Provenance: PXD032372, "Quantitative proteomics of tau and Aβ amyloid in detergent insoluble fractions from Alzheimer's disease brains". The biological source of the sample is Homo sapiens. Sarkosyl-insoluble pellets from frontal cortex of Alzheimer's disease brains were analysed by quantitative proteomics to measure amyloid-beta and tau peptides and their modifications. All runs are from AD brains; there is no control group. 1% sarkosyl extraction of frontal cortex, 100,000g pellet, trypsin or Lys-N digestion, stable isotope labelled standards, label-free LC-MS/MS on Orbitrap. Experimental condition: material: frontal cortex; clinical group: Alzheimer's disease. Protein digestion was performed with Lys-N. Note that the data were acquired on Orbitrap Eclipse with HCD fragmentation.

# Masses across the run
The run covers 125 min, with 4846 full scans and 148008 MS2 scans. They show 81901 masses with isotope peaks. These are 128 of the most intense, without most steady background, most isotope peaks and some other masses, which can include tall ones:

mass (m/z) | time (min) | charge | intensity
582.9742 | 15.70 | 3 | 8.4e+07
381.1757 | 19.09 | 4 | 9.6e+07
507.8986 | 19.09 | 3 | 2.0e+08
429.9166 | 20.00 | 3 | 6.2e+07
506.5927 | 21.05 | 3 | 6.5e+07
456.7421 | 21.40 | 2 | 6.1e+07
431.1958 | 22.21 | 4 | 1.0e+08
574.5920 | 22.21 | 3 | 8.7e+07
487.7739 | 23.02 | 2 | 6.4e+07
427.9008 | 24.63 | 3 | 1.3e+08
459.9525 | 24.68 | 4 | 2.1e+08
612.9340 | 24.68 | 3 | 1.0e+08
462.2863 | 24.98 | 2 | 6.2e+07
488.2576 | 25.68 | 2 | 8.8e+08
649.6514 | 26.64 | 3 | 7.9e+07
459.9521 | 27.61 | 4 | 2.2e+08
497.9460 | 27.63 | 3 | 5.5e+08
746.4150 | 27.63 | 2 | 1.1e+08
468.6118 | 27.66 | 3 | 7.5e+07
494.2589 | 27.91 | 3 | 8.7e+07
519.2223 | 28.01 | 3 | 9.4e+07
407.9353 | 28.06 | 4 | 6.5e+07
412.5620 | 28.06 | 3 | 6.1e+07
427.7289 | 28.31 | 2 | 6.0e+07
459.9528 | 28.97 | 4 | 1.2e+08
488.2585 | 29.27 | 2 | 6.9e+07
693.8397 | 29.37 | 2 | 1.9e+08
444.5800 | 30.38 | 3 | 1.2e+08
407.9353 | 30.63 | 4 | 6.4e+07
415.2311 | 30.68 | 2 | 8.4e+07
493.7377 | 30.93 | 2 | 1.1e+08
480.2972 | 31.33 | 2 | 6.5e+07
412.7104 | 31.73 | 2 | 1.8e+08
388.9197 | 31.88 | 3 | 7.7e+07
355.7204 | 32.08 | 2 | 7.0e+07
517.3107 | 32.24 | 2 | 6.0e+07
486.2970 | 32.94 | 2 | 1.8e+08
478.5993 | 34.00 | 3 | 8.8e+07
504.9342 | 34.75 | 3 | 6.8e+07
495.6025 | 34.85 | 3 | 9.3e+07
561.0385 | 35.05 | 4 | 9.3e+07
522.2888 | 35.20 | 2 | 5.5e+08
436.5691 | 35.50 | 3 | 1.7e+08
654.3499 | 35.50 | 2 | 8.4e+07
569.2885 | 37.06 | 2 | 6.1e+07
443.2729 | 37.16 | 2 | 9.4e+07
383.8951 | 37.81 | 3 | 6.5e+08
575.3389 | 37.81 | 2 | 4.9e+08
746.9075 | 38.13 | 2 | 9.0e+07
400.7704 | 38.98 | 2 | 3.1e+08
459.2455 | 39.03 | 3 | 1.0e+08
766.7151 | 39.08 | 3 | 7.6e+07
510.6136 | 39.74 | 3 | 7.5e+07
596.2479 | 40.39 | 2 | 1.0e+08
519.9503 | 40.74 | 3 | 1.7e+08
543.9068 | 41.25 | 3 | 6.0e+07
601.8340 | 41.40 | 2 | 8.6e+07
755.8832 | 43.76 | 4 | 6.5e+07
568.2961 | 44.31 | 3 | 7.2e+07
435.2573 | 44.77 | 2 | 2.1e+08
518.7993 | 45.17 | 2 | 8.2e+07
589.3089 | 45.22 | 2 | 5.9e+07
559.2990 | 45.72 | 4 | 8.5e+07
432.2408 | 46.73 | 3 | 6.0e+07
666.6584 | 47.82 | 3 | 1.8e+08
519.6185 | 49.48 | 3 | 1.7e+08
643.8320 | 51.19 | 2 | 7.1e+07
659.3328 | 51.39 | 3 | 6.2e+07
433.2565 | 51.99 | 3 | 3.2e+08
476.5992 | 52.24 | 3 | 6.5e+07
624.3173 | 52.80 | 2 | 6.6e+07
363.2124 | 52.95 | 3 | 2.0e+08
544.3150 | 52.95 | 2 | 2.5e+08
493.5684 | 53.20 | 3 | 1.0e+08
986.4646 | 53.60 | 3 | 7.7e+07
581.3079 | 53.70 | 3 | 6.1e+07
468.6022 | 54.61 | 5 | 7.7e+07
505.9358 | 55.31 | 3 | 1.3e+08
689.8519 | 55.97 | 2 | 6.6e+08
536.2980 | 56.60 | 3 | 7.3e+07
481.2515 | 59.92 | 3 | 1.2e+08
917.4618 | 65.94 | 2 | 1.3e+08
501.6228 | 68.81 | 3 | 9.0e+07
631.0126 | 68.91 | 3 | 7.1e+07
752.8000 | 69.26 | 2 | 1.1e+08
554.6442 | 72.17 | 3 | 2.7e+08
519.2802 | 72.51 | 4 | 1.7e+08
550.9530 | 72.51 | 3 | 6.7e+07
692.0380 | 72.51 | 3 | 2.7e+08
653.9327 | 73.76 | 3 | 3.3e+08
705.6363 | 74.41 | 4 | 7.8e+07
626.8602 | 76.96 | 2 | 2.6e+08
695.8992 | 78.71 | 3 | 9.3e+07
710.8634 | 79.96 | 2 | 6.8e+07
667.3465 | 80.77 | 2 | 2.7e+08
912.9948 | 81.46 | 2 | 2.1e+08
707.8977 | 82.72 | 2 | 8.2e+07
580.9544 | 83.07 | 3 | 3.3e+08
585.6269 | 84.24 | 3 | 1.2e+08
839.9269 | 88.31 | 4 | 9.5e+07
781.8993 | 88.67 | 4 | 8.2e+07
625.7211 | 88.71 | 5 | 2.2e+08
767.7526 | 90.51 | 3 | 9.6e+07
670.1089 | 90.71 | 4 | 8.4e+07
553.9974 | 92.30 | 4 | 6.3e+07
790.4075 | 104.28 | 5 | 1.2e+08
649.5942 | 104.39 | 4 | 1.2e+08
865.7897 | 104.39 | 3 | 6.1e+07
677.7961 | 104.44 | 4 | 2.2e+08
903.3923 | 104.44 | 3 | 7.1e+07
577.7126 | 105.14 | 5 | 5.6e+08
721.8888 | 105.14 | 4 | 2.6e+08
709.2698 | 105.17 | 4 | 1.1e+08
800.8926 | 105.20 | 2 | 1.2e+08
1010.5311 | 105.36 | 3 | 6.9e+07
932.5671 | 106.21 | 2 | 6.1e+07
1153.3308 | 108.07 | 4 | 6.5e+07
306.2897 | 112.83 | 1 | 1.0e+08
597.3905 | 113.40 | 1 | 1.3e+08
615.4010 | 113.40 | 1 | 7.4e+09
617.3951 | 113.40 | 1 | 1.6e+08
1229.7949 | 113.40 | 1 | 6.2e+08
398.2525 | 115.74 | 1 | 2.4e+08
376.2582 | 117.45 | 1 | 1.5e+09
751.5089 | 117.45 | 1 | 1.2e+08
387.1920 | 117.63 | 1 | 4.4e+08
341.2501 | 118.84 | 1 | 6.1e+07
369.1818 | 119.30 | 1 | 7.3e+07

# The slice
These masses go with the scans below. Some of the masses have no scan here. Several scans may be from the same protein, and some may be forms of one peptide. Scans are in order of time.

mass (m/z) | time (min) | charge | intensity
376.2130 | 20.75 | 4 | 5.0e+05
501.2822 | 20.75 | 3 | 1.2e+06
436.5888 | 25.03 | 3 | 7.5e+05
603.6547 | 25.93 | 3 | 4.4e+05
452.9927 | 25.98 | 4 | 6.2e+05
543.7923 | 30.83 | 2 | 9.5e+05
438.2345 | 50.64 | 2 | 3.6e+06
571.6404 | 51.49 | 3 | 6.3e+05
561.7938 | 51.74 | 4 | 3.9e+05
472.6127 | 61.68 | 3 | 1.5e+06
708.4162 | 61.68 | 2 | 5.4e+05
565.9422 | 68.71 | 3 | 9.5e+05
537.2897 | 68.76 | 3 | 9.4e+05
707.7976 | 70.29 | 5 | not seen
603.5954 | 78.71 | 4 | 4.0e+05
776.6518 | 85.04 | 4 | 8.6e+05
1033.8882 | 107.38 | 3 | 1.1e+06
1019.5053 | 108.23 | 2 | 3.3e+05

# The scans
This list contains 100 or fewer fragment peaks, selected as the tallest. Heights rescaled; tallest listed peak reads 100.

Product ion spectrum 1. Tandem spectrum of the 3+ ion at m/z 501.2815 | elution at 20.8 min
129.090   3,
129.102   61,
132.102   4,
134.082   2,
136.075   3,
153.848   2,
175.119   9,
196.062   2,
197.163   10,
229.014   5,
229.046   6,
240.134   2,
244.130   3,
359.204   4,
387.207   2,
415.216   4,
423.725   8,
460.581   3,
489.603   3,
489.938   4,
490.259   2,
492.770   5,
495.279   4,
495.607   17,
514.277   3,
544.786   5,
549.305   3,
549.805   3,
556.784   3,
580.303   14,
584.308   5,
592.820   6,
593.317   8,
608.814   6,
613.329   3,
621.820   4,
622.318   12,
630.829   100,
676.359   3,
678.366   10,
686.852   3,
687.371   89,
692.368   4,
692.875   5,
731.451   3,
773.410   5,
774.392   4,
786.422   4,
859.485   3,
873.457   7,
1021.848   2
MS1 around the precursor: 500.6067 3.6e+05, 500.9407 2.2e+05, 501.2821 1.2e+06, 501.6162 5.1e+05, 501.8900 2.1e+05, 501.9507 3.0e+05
Best candidate: KLTALEEREKER
Est. probability: 0.99
Peak identities: y1 (175.119); y5(2+) (359.204); y9(3+) (387.207); y6-NH3(2+) (415.216); y6(2+) (423.725); p-H2O(3+) (495.279); p-NH3(3+) (495.607); y8(2+) (544.786); y9(2+) (580.303); y10-H2O(2+) (621.820); y10-NH3(2+) (622.318); y10(2+) (630.829); y11-H2O(2+) (678.366); y11(2+) (687.371)

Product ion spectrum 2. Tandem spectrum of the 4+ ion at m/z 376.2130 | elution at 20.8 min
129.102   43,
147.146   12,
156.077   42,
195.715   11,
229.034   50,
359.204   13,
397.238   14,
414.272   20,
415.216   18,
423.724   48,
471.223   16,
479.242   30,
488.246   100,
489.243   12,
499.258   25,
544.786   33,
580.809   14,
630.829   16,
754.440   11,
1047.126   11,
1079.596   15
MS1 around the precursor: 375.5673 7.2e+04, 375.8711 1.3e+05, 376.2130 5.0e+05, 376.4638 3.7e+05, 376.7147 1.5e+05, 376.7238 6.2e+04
The same neutral mass as scan 1, at another charge and at about the same time. The peaks in common include that scan's y5(2+), y6(2+), y8(2+) and y10(2+).
Best candidate: KLTALEEREKER
Est. probability: 0.90
Peak identities: y5(2+) (359.204); b4 (414.272); y6-NH3(2+) (415.216); y6(2+) (423.724); y7-H2O(2+) (479.242); y7(2+) (488.246); y8(2+) (544.786); y10(2+) (630.829)

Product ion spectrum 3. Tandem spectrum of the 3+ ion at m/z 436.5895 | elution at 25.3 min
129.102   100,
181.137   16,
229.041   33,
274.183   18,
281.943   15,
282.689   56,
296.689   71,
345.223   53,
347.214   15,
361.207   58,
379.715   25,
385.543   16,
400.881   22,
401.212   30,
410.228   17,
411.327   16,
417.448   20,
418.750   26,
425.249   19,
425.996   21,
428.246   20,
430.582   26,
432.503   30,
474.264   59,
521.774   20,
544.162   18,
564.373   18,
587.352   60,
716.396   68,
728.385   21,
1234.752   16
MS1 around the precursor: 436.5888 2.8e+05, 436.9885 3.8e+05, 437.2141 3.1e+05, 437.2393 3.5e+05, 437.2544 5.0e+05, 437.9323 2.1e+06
Best candidate: KRLGHELELRG
Est. probability: 0.90
Peak identities: b5(2+) (296.689); y3 (345.223); b6(2+) (361.207); p-H2O(3+) (430.582); y4 (474.264); y5 (587.352); y6 (716.396)

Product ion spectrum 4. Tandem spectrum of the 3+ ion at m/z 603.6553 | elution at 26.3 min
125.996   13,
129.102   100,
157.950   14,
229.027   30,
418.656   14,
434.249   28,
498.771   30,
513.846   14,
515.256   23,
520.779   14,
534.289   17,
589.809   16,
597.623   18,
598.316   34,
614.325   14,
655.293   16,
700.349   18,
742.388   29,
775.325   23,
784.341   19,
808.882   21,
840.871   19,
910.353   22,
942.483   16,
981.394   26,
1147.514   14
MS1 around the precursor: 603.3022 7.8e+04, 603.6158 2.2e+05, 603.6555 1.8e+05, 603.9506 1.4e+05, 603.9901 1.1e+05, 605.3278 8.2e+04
Best candidate: KLRAFHNEAQVNPER
Est. probability: 0.90
Peak identities: b7(2+) (434.249); b8(2+) (498.771); y4 (515.256); b9(2+) (534.289); b10-NH3(2+) (589.809); b10(2+) (598.316); y5 (614.325); y6 (742.388)

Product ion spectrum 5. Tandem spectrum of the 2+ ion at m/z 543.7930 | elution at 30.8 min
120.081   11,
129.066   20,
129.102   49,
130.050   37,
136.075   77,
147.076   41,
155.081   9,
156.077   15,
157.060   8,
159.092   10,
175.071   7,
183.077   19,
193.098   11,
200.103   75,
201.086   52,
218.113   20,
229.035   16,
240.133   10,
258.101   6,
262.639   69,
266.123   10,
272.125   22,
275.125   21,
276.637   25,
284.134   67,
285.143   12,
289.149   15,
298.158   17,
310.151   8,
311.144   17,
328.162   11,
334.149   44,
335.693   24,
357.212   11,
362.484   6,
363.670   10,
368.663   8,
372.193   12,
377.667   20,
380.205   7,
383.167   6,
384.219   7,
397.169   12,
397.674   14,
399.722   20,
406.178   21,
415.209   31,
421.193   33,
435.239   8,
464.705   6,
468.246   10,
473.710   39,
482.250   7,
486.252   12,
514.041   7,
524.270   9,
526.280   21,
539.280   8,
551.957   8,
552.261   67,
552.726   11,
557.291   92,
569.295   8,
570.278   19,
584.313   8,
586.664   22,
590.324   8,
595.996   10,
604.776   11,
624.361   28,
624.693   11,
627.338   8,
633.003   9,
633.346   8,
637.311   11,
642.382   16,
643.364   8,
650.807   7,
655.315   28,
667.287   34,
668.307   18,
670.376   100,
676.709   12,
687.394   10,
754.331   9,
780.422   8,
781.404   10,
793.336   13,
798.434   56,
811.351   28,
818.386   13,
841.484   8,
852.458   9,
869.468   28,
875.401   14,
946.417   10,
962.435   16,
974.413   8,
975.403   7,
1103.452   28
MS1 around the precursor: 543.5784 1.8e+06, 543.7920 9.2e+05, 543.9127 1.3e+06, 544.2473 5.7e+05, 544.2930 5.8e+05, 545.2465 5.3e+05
Best candidate: KEVEAIQAQA
Est. probability: 0.99
Peak identities: y2-H2O (200.103); y2-NH3 (201.086); y2 (218.113); b2-H2O (240.133); y3-NH3 (272.125); y3 (289.149); internal QAQ (328.162); b6(2+) (335.693); b3 (357.212); b7(2+) (399.722); b8(2+) (435.239); b4-H2O (468.246); b4 (486.252); b5-H2O (539.280); b5 (557.291); a6 (642.382); b6 (670.376); b7-H2O (780.422); b7-NH3 (781.404); b7 (798.434); b8 (869.468)

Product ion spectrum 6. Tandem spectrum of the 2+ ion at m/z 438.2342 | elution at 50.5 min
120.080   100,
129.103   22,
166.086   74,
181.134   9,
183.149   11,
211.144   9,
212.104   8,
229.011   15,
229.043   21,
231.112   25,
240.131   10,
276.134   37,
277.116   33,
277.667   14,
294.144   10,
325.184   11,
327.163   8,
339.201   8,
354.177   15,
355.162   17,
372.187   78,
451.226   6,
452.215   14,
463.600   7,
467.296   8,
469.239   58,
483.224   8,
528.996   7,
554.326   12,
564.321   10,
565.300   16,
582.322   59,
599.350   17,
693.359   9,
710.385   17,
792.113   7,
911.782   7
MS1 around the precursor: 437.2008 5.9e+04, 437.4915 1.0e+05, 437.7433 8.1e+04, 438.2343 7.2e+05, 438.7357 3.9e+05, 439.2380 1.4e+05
Best candidate: KENPLQF
Est. probability: 0.98
Peak identities: imm F (120.080); y1 (166.086); internal PL-CO (183.149); internal PL (211.144); internal NP (212.104); b2-H2O (240.131); y2-H2O (276.134); y2-NH3 (277.116); y2 (294.144); internal NPL (325.184); internal PLQ (339.201); b3-H2O (354.177); b3-NH3 (355.162); b3 (372.187); b4-H2O (451.226); b4-NH3 (452.215); b4 (469.239); a5 (554.326); b5-NH3 (565.300); b5 (582.322); b6-NH3 (693.359); b6 (710.385)

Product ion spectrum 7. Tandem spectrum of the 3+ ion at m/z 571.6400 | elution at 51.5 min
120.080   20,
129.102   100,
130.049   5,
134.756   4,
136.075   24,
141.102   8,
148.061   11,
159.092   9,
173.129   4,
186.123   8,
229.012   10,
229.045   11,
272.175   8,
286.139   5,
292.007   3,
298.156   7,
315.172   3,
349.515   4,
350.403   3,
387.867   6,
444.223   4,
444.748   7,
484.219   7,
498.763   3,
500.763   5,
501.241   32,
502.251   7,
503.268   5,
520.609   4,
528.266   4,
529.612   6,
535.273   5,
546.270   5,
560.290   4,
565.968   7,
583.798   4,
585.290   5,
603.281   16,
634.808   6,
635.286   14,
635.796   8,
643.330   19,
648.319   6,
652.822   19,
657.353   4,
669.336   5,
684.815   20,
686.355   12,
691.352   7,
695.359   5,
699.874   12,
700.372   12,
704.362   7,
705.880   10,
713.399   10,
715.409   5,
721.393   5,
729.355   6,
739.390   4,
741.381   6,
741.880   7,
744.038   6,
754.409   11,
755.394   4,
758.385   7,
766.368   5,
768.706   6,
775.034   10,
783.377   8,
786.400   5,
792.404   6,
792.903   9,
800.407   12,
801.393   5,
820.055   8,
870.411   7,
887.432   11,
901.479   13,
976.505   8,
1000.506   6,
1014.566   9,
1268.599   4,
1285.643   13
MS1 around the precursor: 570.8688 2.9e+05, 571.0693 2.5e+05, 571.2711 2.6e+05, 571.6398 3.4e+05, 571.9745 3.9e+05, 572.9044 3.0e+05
Best candidate: KWIGLDLSNGKPRDN
Est. probability: 0.99
Peak identities: imm W (159.092); internal GLD (286.139); b2-NH3 (298.156); y5(2+) (315.172); y8(2+) (444.223); y4-NH3 (484.219); y9(2+) (500.763); y4 (501.241); p-NH3(3+) (565.968); y12-NH3(2+) (634.808); y12(2+) (643.330); y6-NH3 (669.336); y6 (686.355); y13-NH3(2+) (691.352); y13(2+) (699.874); y13(2+) M+1 (700.372); b6 (713.399); y7-NH3 (783.377); y14(2+) (792.903); y7 (800.407); y8-NH3 (870.411); y8 (887.432); y9 (1000.506); y12-NH3 (1268.599); y12 (1285.643)

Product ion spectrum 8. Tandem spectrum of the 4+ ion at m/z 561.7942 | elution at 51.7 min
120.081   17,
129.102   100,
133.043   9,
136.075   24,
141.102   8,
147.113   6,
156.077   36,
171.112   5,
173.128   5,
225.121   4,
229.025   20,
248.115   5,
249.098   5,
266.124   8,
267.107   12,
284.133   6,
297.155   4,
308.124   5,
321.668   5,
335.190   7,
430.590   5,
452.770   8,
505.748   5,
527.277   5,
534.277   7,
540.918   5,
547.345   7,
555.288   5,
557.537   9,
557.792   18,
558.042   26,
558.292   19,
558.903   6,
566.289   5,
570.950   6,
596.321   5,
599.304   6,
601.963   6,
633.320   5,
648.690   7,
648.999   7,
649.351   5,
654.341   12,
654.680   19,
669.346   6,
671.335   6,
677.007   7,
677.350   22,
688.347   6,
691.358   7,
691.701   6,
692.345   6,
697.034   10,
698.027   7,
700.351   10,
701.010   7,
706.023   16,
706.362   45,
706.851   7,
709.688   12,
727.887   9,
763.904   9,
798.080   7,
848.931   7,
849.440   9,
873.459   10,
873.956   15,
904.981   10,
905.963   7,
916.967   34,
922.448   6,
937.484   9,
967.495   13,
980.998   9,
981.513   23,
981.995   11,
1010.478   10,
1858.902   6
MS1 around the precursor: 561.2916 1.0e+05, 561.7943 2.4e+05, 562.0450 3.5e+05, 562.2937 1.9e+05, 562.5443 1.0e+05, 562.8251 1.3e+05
Best candidate: KSGYLSSERLIPQRVMDQH
Est. probability: 0.90
Peak identities: imm Y (136.075); y1 (156.077); y2-H2O (266.124); y2-NH3 (267.107); y2 (284.133); y8(2+) (505.748); p-NH3(4+) (557.537); p-NH3(4+) M+1 (557.792); p-NH3(4+) M+2 (558.042); p-NH3(4+) M+3 (558.292); b17(3+) (654.341); b17(3+) M+1 (654.680); y17(3+) (677.007); b18(3+) (697.034); y18(3+) (706.023); y15(2+) (904.981); b17(2+) (980.998); y8 (1010.478)

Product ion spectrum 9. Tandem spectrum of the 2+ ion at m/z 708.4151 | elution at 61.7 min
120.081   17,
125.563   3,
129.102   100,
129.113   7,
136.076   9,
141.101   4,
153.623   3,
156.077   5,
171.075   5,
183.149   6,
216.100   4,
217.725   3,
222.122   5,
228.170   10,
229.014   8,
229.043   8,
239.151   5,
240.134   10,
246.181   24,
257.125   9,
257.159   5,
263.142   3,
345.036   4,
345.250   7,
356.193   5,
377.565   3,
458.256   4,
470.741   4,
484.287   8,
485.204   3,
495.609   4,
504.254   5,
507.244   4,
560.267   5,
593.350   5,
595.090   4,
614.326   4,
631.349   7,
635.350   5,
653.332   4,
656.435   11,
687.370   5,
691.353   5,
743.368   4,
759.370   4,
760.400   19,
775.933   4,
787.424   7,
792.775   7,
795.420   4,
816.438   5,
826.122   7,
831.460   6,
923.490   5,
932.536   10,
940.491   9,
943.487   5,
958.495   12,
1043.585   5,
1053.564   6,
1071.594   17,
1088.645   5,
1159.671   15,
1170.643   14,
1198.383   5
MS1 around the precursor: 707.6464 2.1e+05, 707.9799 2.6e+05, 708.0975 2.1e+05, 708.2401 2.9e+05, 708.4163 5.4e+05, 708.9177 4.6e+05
Best candidate: KQAGVFEPTIVKV
Est. probability: 0.99
Peak identities: imm F (120.081); y2-H2O (228.170); b2-H2O (239.151); b2-NH3 (240.134); y2 (246.181); internal QAG (257.125); b2 (257.159); y3 (345.250); internal QAGV (356.193); y8-NH3(2+) (458.256); b9-H2O(2+) (470.741); b5 (484.287); b6-NH3 (614.326); b6 (631.349); y6 (656.435); b7-NH3 (743.368); b7 (760.400); y8 (932.536); b9-H2O (940.491); b9 (958.495); a10 (1043.585); b10-H2O (1053.564); b10 (1071.594); y10 (1088.645); y11 (1159.671); b11 (1170.643)

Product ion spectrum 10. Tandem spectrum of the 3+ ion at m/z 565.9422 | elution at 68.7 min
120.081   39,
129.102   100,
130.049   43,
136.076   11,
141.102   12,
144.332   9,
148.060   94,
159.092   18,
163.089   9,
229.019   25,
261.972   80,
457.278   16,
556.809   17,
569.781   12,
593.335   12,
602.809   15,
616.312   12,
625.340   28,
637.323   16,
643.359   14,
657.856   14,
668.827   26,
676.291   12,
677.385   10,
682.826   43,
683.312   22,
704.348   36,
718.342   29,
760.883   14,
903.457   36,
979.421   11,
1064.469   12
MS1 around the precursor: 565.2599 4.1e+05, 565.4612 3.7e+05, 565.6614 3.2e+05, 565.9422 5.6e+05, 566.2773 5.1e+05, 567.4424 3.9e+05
Best candidate: KSAVAWEERFC(+57.02)ALE
Est. probability: 0.90
Peak identities: imm F (120.081); y1-H2O (130.049); y1 (148.060); imm W (159.092); b5 (457.278); b10(2+) (602.809); b6-H2O (625.340); b6 (643.359); b11(2+) (682.826); b12(2+) (718.342)

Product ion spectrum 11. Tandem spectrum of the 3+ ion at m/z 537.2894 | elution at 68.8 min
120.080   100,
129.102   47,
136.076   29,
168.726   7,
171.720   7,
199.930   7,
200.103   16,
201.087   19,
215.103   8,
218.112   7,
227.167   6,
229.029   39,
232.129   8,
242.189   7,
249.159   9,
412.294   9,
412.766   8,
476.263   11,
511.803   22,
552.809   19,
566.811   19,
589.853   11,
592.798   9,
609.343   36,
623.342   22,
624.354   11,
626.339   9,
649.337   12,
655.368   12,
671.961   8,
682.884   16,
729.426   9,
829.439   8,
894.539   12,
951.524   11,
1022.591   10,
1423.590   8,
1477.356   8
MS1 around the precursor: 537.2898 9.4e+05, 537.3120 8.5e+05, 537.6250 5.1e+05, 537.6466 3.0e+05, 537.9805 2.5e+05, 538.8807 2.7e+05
Best candidate: KLGLQDGKEYLFQA
Est. probability: 0.90
Peak identities: imm F (120.080); imm Y (136.076); y2-H2O (200.103); y2-NH3 (201.087); y2 (218.112); b2 (242.189); b4 (412.294); b9-H2O(2+) (476.263); b10(2+) (566.811); b11(2+) (623.342); b6 (655.368); b9-H2O (951.524)

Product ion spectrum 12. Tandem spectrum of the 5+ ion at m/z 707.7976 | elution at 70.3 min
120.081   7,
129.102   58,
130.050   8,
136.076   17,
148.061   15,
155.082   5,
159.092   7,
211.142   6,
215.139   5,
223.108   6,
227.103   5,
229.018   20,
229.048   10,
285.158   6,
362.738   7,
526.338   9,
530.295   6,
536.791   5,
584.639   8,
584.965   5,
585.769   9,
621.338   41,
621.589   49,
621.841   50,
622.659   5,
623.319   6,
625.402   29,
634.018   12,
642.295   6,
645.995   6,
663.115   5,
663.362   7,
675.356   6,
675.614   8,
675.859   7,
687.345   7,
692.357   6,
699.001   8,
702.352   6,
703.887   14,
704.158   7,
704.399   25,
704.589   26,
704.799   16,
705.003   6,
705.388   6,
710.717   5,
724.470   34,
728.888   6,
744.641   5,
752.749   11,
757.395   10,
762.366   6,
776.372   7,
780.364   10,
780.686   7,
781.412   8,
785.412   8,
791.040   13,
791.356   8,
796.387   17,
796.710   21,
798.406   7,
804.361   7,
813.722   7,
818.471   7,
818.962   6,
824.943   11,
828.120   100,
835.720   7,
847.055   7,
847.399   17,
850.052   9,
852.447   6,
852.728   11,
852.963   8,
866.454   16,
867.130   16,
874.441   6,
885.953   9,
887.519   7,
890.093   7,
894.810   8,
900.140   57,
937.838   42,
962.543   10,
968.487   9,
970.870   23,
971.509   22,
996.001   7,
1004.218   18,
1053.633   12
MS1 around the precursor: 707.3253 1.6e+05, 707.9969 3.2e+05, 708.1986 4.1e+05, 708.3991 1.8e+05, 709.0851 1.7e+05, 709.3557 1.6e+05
Best candidate: KLGVQVVITDPEKLDQIRQRESDITKERIQ
Est. probability: 0.90
Peak identities: y1-NH3 (130.050); internal GVQ (285.158); b7(2+) (362.738); b5 (526.338); y9-NH3(2+) (536.791); b6 (625.402); y15(3+) (634.018); p-NH3(5+) (704.399); b7 (724.470); y18(3+) (752.749); b15(2+) (818.471); y20(3+) (828.120); y21(3+) (866.454); y7 (887.519); y22(3+) (900.140); y23(3+) (937.838); y24(3+) (970.870); b10 (1053.633)

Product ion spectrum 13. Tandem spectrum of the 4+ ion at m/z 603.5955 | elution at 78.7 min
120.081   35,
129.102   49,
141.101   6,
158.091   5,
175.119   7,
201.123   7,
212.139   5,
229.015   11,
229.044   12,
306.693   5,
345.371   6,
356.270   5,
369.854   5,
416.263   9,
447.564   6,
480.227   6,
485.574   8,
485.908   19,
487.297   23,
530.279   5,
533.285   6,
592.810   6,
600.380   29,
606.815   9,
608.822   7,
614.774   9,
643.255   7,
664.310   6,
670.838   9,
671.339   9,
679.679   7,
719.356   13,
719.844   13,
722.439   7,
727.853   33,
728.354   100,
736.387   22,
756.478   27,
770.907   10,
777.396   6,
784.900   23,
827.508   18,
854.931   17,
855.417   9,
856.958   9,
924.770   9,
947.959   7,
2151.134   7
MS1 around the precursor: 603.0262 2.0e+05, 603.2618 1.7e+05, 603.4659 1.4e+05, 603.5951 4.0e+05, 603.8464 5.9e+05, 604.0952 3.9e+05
Best candidate: KTKVIESTQGLGNDLAGVLALQR
Est. probability: 0.90
Peak identities: y1-NH3 (158.091); y1 (175.119); b2-H2O (212.139); y3 (416.263); y4 (487.297); y5 (600.380); b14(2+) (736.387); y7 (756.478); y8 (827.508); b17(2+) (856.958)

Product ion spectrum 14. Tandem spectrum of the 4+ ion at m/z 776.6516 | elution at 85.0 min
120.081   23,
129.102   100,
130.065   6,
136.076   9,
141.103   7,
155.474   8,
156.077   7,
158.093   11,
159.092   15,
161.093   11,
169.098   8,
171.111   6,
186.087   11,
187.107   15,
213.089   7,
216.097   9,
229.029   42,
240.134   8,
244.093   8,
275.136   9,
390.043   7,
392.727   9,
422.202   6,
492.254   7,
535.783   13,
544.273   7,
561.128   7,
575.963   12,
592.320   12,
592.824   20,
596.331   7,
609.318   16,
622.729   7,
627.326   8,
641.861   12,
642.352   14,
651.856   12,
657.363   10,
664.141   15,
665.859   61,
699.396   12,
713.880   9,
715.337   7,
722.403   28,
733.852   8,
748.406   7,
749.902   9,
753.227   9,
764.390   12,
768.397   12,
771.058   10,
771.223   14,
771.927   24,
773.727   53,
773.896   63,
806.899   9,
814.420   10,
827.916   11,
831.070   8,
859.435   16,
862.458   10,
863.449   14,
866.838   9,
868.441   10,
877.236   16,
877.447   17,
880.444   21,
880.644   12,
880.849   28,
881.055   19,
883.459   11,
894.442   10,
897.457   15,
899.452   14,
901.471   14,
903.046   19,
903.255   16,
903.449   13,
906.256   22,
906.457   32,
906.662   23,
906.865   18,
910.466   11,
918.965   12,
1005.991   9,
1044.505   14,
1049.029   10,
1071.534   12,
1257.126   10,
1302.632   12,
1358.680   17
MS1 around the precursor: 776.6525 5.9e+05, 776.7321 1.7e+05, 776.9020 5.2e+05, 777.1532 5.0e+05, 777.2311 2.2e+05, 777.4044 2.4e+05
Best candidate: KEAVRYINENLIVNTDELGRDC(+57.02)LINAA
Est. probability: 0.90
Peak identities: imm Y (136.076); y2 (161.093); b2-H2O (240.134); y3 (275.136); b10(2+) (609.318); b11(2+) (665.859); b12-NH3(2+) (713.880); y13-H2O(2+) (715.337); b12(2+) (722.403); b13(2+) (771.927); b22(3+) (868.441); b23(2+) (1358.680)

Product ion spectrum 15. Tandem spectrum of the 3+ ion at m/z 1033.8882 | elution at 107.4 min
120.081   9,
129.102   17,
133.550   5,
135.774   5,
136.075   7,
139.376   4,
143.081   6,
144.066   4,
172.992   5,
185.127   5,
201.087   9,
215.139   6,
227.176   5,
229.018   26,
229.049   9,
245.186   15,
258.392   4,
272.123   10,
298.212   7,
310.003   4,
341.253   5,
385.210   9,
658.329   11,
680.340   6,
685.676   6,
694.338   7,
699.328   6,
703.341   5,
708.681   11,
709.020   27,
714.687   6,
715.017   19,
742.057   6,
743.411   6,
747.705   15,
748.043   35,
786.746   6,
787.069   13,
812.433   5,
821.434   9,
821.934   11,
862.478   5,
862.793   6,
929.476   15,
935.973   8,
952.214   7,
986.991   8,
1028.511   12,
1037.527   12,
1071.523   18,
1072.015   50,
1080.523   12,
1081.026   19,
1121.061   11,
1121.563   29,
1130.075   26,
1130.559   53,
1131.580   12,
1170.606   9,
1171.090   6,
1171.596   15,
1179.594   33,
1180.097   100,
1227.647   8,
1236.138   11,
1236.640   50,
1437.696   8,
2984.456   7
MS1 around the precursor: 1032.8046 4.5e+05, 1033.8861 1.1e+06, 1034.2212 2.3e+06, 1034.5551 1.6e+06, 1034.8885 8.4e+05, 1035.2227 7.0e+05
Best candidate: KVLC(+57.02)ELADLQDKEVGDGTTSVVIIAAELL
Est. probability: 0.90
Peak identities: y2-H2O (227.176); y2 (245.186); internal VGD (272.123); internal IIA (298.212); b3 (341.253); internal IAAE (385.210); b6 (743.411); b14-H2O(2+) (812.433); b14(2+) (821.434); b14(2+) M+1 (821.934); b8 (929.476); b17(2+) (935.973); b19-NH3(2+) (1028.511); b20-H2O(2+) (1071.523); b20-NH3(2+) (1072.015); b20(2+) (1080.523); b20(2+) M+1 (1081.026); b21-H2O(2+) (1121.061); b21-NH3(2+) (1121.563); b21(2+) (1130.075); b10 (1170.606); b22-NH3(2+) (1171.090); b22-NH3(2+) M+1 (1171.596); b22(2+) (1179.594); b23(2+) (1236.138)

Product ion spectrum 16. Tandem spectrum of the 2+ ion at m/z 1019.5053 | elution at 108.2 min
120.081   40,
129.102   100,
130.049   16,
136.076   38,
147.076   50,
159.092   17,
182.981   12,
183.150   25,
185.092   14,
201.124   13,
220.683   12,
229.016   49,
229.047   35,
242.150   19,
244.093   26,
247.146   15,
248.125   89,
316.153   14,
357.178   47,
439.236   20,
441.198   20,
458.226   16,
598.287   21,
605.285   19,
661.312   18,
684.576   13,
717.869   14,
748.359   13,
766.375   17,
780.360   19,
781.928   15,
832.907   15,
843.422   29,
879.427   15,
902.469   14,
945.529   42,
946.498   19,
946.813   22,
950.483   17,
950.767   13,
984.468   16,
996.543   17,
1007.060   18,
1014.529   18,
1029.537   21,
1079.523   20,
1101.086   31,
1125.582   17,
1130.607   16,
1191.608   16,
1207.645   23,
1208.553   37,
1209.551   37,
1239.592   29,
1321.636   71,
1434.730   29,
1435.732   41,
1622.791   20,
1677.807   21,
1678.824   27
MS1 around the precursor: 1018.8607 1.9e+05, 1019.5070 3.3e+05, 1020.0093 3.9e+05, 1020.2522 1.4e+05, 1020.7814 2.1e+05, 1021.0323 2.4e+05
Best candidate: KFYPEDVAEELIQDITQ
Est. probability: 0.99
Peak identities: imm F (120.081); y1-NH3 (130.049); imm Y (136.076); y1 (147.076); y2 (248.125); internal IQD (357.178); b3 (439.236); internal PEDV (441.198); y4-H2O (458.226); b12(2+) (717.869); b6 (780.360); b7 (879.427); b9 (1079.523); b10 (1208.553); b10 M+1 (1209.551); b11 (1321.636); b12 (1434.730); b12 M+1 (1435.732); b14 (1677.807); b14 M+1 (1678.824)

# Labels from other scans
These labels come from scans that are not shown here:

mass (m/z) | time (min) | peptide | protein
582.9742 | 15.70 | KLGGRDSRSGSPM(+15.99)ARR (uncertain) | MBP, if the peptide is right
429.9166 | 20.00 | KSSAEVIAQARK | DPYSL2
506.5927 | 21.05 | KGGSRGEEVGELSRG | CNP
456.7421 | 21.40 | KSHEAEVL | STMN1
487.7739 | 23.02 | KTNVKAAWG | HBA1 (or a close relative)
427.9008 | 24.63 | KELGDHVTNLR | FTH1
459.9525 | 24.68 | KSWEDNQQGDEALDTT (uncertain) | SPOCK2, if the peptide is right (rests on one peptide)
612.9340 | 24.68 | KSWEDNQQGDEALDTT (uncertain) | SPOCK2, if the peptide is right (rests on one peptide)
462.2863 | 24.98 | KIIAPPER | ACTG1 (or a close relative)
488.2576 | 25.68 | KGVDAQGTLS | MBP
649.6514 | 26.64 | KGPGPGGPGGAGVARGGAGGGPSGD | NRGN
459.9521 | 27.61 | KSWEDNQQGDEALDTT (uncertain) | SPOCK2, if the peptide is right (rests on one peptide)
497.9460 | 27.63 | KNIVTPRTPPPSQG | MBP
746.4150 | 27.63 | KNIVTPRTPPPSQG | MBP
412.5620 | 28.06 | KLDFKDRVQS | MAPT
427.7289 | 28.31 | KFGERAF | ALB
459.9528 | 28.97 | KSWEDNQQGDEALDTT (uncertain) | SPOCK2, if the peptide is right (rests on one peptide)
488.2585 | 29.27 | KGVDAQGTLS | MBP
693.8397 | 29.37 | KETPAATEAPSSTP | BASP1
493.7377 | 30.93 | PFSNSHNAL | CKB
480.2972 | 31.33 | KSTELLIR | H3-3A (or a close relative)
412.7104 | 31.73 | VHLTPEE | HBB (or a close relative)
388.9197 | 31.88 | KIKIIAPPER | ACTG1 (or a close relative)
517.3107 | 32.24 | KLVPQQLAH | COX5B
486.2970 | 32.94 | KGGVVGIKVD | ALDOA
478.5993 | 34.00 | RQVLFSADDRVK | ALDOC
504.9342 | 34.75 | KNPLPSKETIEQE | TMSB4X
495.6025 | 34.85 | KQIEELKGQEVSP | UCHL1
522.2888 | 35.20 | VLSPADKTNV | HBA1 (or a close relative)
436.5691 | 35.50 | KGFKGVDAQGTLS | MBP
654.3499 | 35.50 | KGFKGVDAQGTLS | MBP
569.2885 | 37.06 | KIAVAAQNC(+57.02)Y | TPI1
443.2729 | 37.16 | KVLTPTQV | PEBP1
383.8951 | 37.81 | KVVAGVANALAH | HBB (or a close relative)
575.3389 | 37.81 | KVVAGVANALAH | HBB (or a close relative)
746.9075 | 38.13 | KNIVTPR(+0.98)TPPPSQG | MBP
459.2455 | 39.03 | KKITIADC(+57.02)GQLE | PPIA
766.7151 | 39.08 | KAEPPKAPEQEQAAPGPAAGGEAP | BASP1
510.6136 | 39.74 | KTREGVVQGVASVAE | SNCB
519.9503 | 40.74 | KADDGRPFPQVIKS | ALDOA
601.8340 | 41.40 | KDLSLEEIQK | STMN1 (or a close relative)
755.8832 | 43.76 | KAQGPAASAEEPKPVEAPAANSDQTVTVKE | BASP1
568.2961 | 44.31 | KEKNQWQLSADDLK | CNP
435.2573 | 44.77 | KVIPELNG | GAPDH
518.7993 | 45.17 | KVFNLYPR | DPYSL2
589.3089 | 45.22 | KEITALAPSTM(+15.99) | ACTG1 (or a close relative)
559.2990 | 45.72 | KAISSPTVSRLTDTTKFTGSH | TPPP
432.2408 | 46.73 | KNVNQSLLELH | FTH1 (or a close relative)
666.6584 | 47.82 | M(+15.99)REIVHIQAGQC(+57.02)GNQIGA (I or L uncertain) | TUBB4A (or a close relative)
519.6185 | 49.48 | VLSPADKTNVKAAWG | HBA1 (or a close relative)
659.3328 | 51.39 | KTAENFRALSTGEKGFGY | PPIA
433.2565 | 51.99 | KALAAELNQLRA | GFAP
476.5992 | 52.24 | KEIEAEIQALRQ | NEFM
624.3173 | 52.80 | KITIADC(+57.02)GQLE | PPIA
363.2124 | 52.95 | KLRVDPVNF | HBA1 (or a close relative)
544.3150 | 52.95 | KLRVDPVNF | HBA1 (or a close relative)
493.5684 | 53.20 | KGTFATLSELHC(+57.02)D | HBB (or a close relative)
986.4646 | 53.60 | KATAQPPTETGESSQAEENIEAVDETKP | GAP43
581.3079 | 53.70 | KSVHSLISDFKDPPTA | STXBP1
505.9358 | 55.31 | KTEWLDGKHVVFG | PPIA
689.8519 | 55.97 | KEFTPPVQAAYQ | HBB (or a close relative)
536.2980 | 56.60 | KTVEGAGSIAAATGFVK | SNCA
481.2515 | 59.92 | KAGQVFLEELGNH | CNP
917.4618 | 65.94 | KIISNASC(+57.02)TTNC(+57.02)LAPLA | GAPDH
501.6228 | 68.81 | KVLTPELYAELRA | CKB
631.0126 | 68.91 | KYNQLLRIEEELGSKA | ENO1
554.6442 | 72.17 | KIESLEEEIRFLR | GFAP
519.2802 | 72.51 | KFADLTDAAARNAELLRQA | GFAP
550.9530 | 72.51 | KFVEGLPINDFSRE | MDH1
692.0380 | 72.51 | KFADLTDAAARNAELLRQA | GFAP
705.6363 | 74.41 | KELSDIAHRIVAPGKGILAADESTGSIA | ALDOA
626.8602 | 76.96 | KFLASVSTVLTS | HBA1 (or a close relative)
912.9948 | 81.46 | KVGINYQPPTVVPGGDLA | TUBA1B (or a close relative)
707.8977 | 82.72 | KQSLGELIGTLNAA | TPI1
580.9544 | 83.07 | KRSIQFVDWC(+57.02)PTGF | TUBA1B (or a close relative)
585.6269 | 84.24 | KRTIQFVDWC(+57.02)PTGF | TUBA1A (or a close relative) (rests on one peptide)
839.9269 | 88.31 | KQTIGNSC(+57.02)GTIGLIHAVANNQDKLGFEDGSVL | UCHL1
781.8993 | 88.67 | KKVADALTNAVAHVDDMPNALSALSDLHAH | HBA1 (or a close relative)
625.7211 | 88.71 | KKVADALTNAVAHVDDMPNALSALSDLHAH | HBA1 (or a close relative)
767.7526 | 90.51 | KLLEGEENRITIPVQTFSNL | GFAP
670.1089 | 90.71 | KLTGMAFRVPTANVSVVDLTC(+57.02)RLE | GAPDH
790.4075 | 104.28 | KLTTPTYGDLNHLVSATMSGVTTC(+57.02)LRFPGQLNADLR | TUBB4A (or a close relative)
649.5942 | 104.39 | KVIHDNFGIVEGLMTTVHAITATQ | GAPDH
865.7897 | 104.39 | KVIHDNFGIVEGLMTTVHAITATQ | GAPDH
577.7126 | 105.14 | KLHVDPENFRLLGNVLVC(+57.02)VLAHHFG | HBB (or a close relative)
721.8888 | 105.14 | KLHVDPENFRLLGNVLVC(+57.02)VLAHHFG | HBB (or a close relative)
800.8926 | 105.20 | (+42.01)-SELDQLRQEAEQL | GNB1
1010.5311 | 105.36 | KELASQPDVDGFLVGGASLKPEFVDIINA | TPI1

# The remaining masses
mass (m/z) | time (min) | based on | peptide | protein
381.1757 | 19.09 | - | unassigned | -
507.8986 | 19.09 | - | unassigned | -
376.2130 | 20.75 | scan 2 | KLTALEEREKER | SPTBN2
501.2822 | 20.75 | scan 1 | KLTALEEREKER | SPTBN2
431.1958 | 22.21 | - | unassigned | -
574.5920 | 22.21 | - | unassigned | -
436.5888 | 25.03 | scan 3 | KRLGHELELRG | SPTBN2
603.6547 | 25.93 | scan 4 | KLRAFHNEAQVNPER | TCP1
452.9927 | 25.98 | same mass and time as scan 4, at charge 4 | KLRAFHNEAQVNPER | TCP1
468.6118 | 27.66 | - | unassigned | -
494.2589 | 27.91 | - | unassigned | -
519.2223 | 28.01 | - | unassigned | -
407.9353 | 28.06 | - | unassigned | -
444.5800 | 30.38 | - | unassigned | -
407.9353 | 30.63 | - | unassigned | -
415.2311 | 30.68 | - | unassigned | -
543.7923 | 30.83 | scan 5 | KEVEAIQAQA | SPTBN2
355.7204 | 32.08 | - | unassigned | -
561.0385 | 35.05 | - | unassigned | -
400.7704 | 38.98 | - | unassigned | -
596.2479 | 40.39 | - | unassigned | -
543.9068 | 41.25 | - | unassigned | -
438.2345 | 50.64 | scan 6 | KENPLQF | EZR (or a close relative)
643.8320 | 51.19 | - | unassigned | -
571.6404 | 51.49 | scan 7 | KWIGLDLSNGKPRDN | TCP1
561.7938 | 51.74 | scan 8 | KSGYLSSERLIPQRVMDQH | EZR
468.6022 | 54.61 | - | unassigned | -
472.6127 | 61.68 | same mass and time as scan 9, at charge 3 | KQAGVFEPTIVKV | TCP1
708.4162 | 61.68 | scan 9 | KQAGVFEPTIVKV | TCP1
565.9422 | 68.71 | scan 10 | KSAVAWEERFC(+57.02)ALE | SPTBN2
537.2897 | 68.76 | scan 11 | KLGLQDGKEYLFQA | SPTBN2
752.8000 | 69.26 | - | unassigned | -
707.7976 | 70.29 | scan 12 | KLGVQVVITDPEKLDQIRQRESDITKERIQ | TCP1
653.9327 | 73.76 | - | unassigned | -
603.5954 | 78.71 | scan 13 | KTKVIESTQGLGNDLAGVLALQR | SPTBN2
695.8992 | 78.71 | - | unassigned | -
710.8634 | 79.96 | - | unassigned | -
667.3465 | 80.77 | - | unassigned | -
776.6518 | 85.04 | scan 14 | KEAVRYINENLIVNTDELGRDC(+57.02)LINAA | TCP1
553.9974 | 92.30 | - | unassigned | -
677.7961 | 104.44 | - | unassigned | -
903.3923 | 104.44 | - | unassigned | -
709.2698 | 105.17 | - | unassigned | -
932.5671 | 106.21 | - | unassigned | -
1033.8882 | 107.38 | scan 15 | KVLC(+57.02)ELADLQDKEVGDGTTSVVIIAAELL | TCP1
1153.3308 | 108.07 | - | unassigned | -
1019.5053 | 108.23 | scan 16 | KFYPEDVAEELIQDITQ | EZR
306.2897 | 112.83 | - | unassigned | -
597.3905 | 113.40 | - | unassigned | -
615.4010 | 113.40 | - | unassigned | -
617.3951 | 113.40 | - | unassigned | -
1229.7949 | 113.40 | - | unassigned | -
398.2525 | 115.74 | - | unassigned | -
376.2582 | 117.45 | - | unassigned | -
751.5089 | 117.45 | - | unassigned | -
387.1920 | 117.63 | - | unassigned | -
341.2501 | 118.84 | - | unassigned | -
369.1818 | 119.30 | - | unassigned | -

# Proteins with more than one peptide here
- Scans 1, 2, 3, 5, 10, 11 and 13: 6 peptides of Spectrin beta chain, non-erythrocytic 2 (SPTBN2, O15020). These scans cover residues 977-999, 1437-1446, 1571-1581, 2060-2085 and 2297-2310 of its 2390 residues.
- Scans 4, 7, 9, 12, 14 and 15: 6 peptides of T-complex protein 1 subunit alpha (TCP1, P17987). These scans cover residues 73-101, 126-152, 247-276, 466-480 and 484-511 of its 556 residues.
- Scans 6, 8 and 16: 3 peptides of Ezrin (EZR, P15311). These scans cover residues 72-78, 83-99 and 143-161 of its 586 residues. 1 of the peptides could also come from a close relative.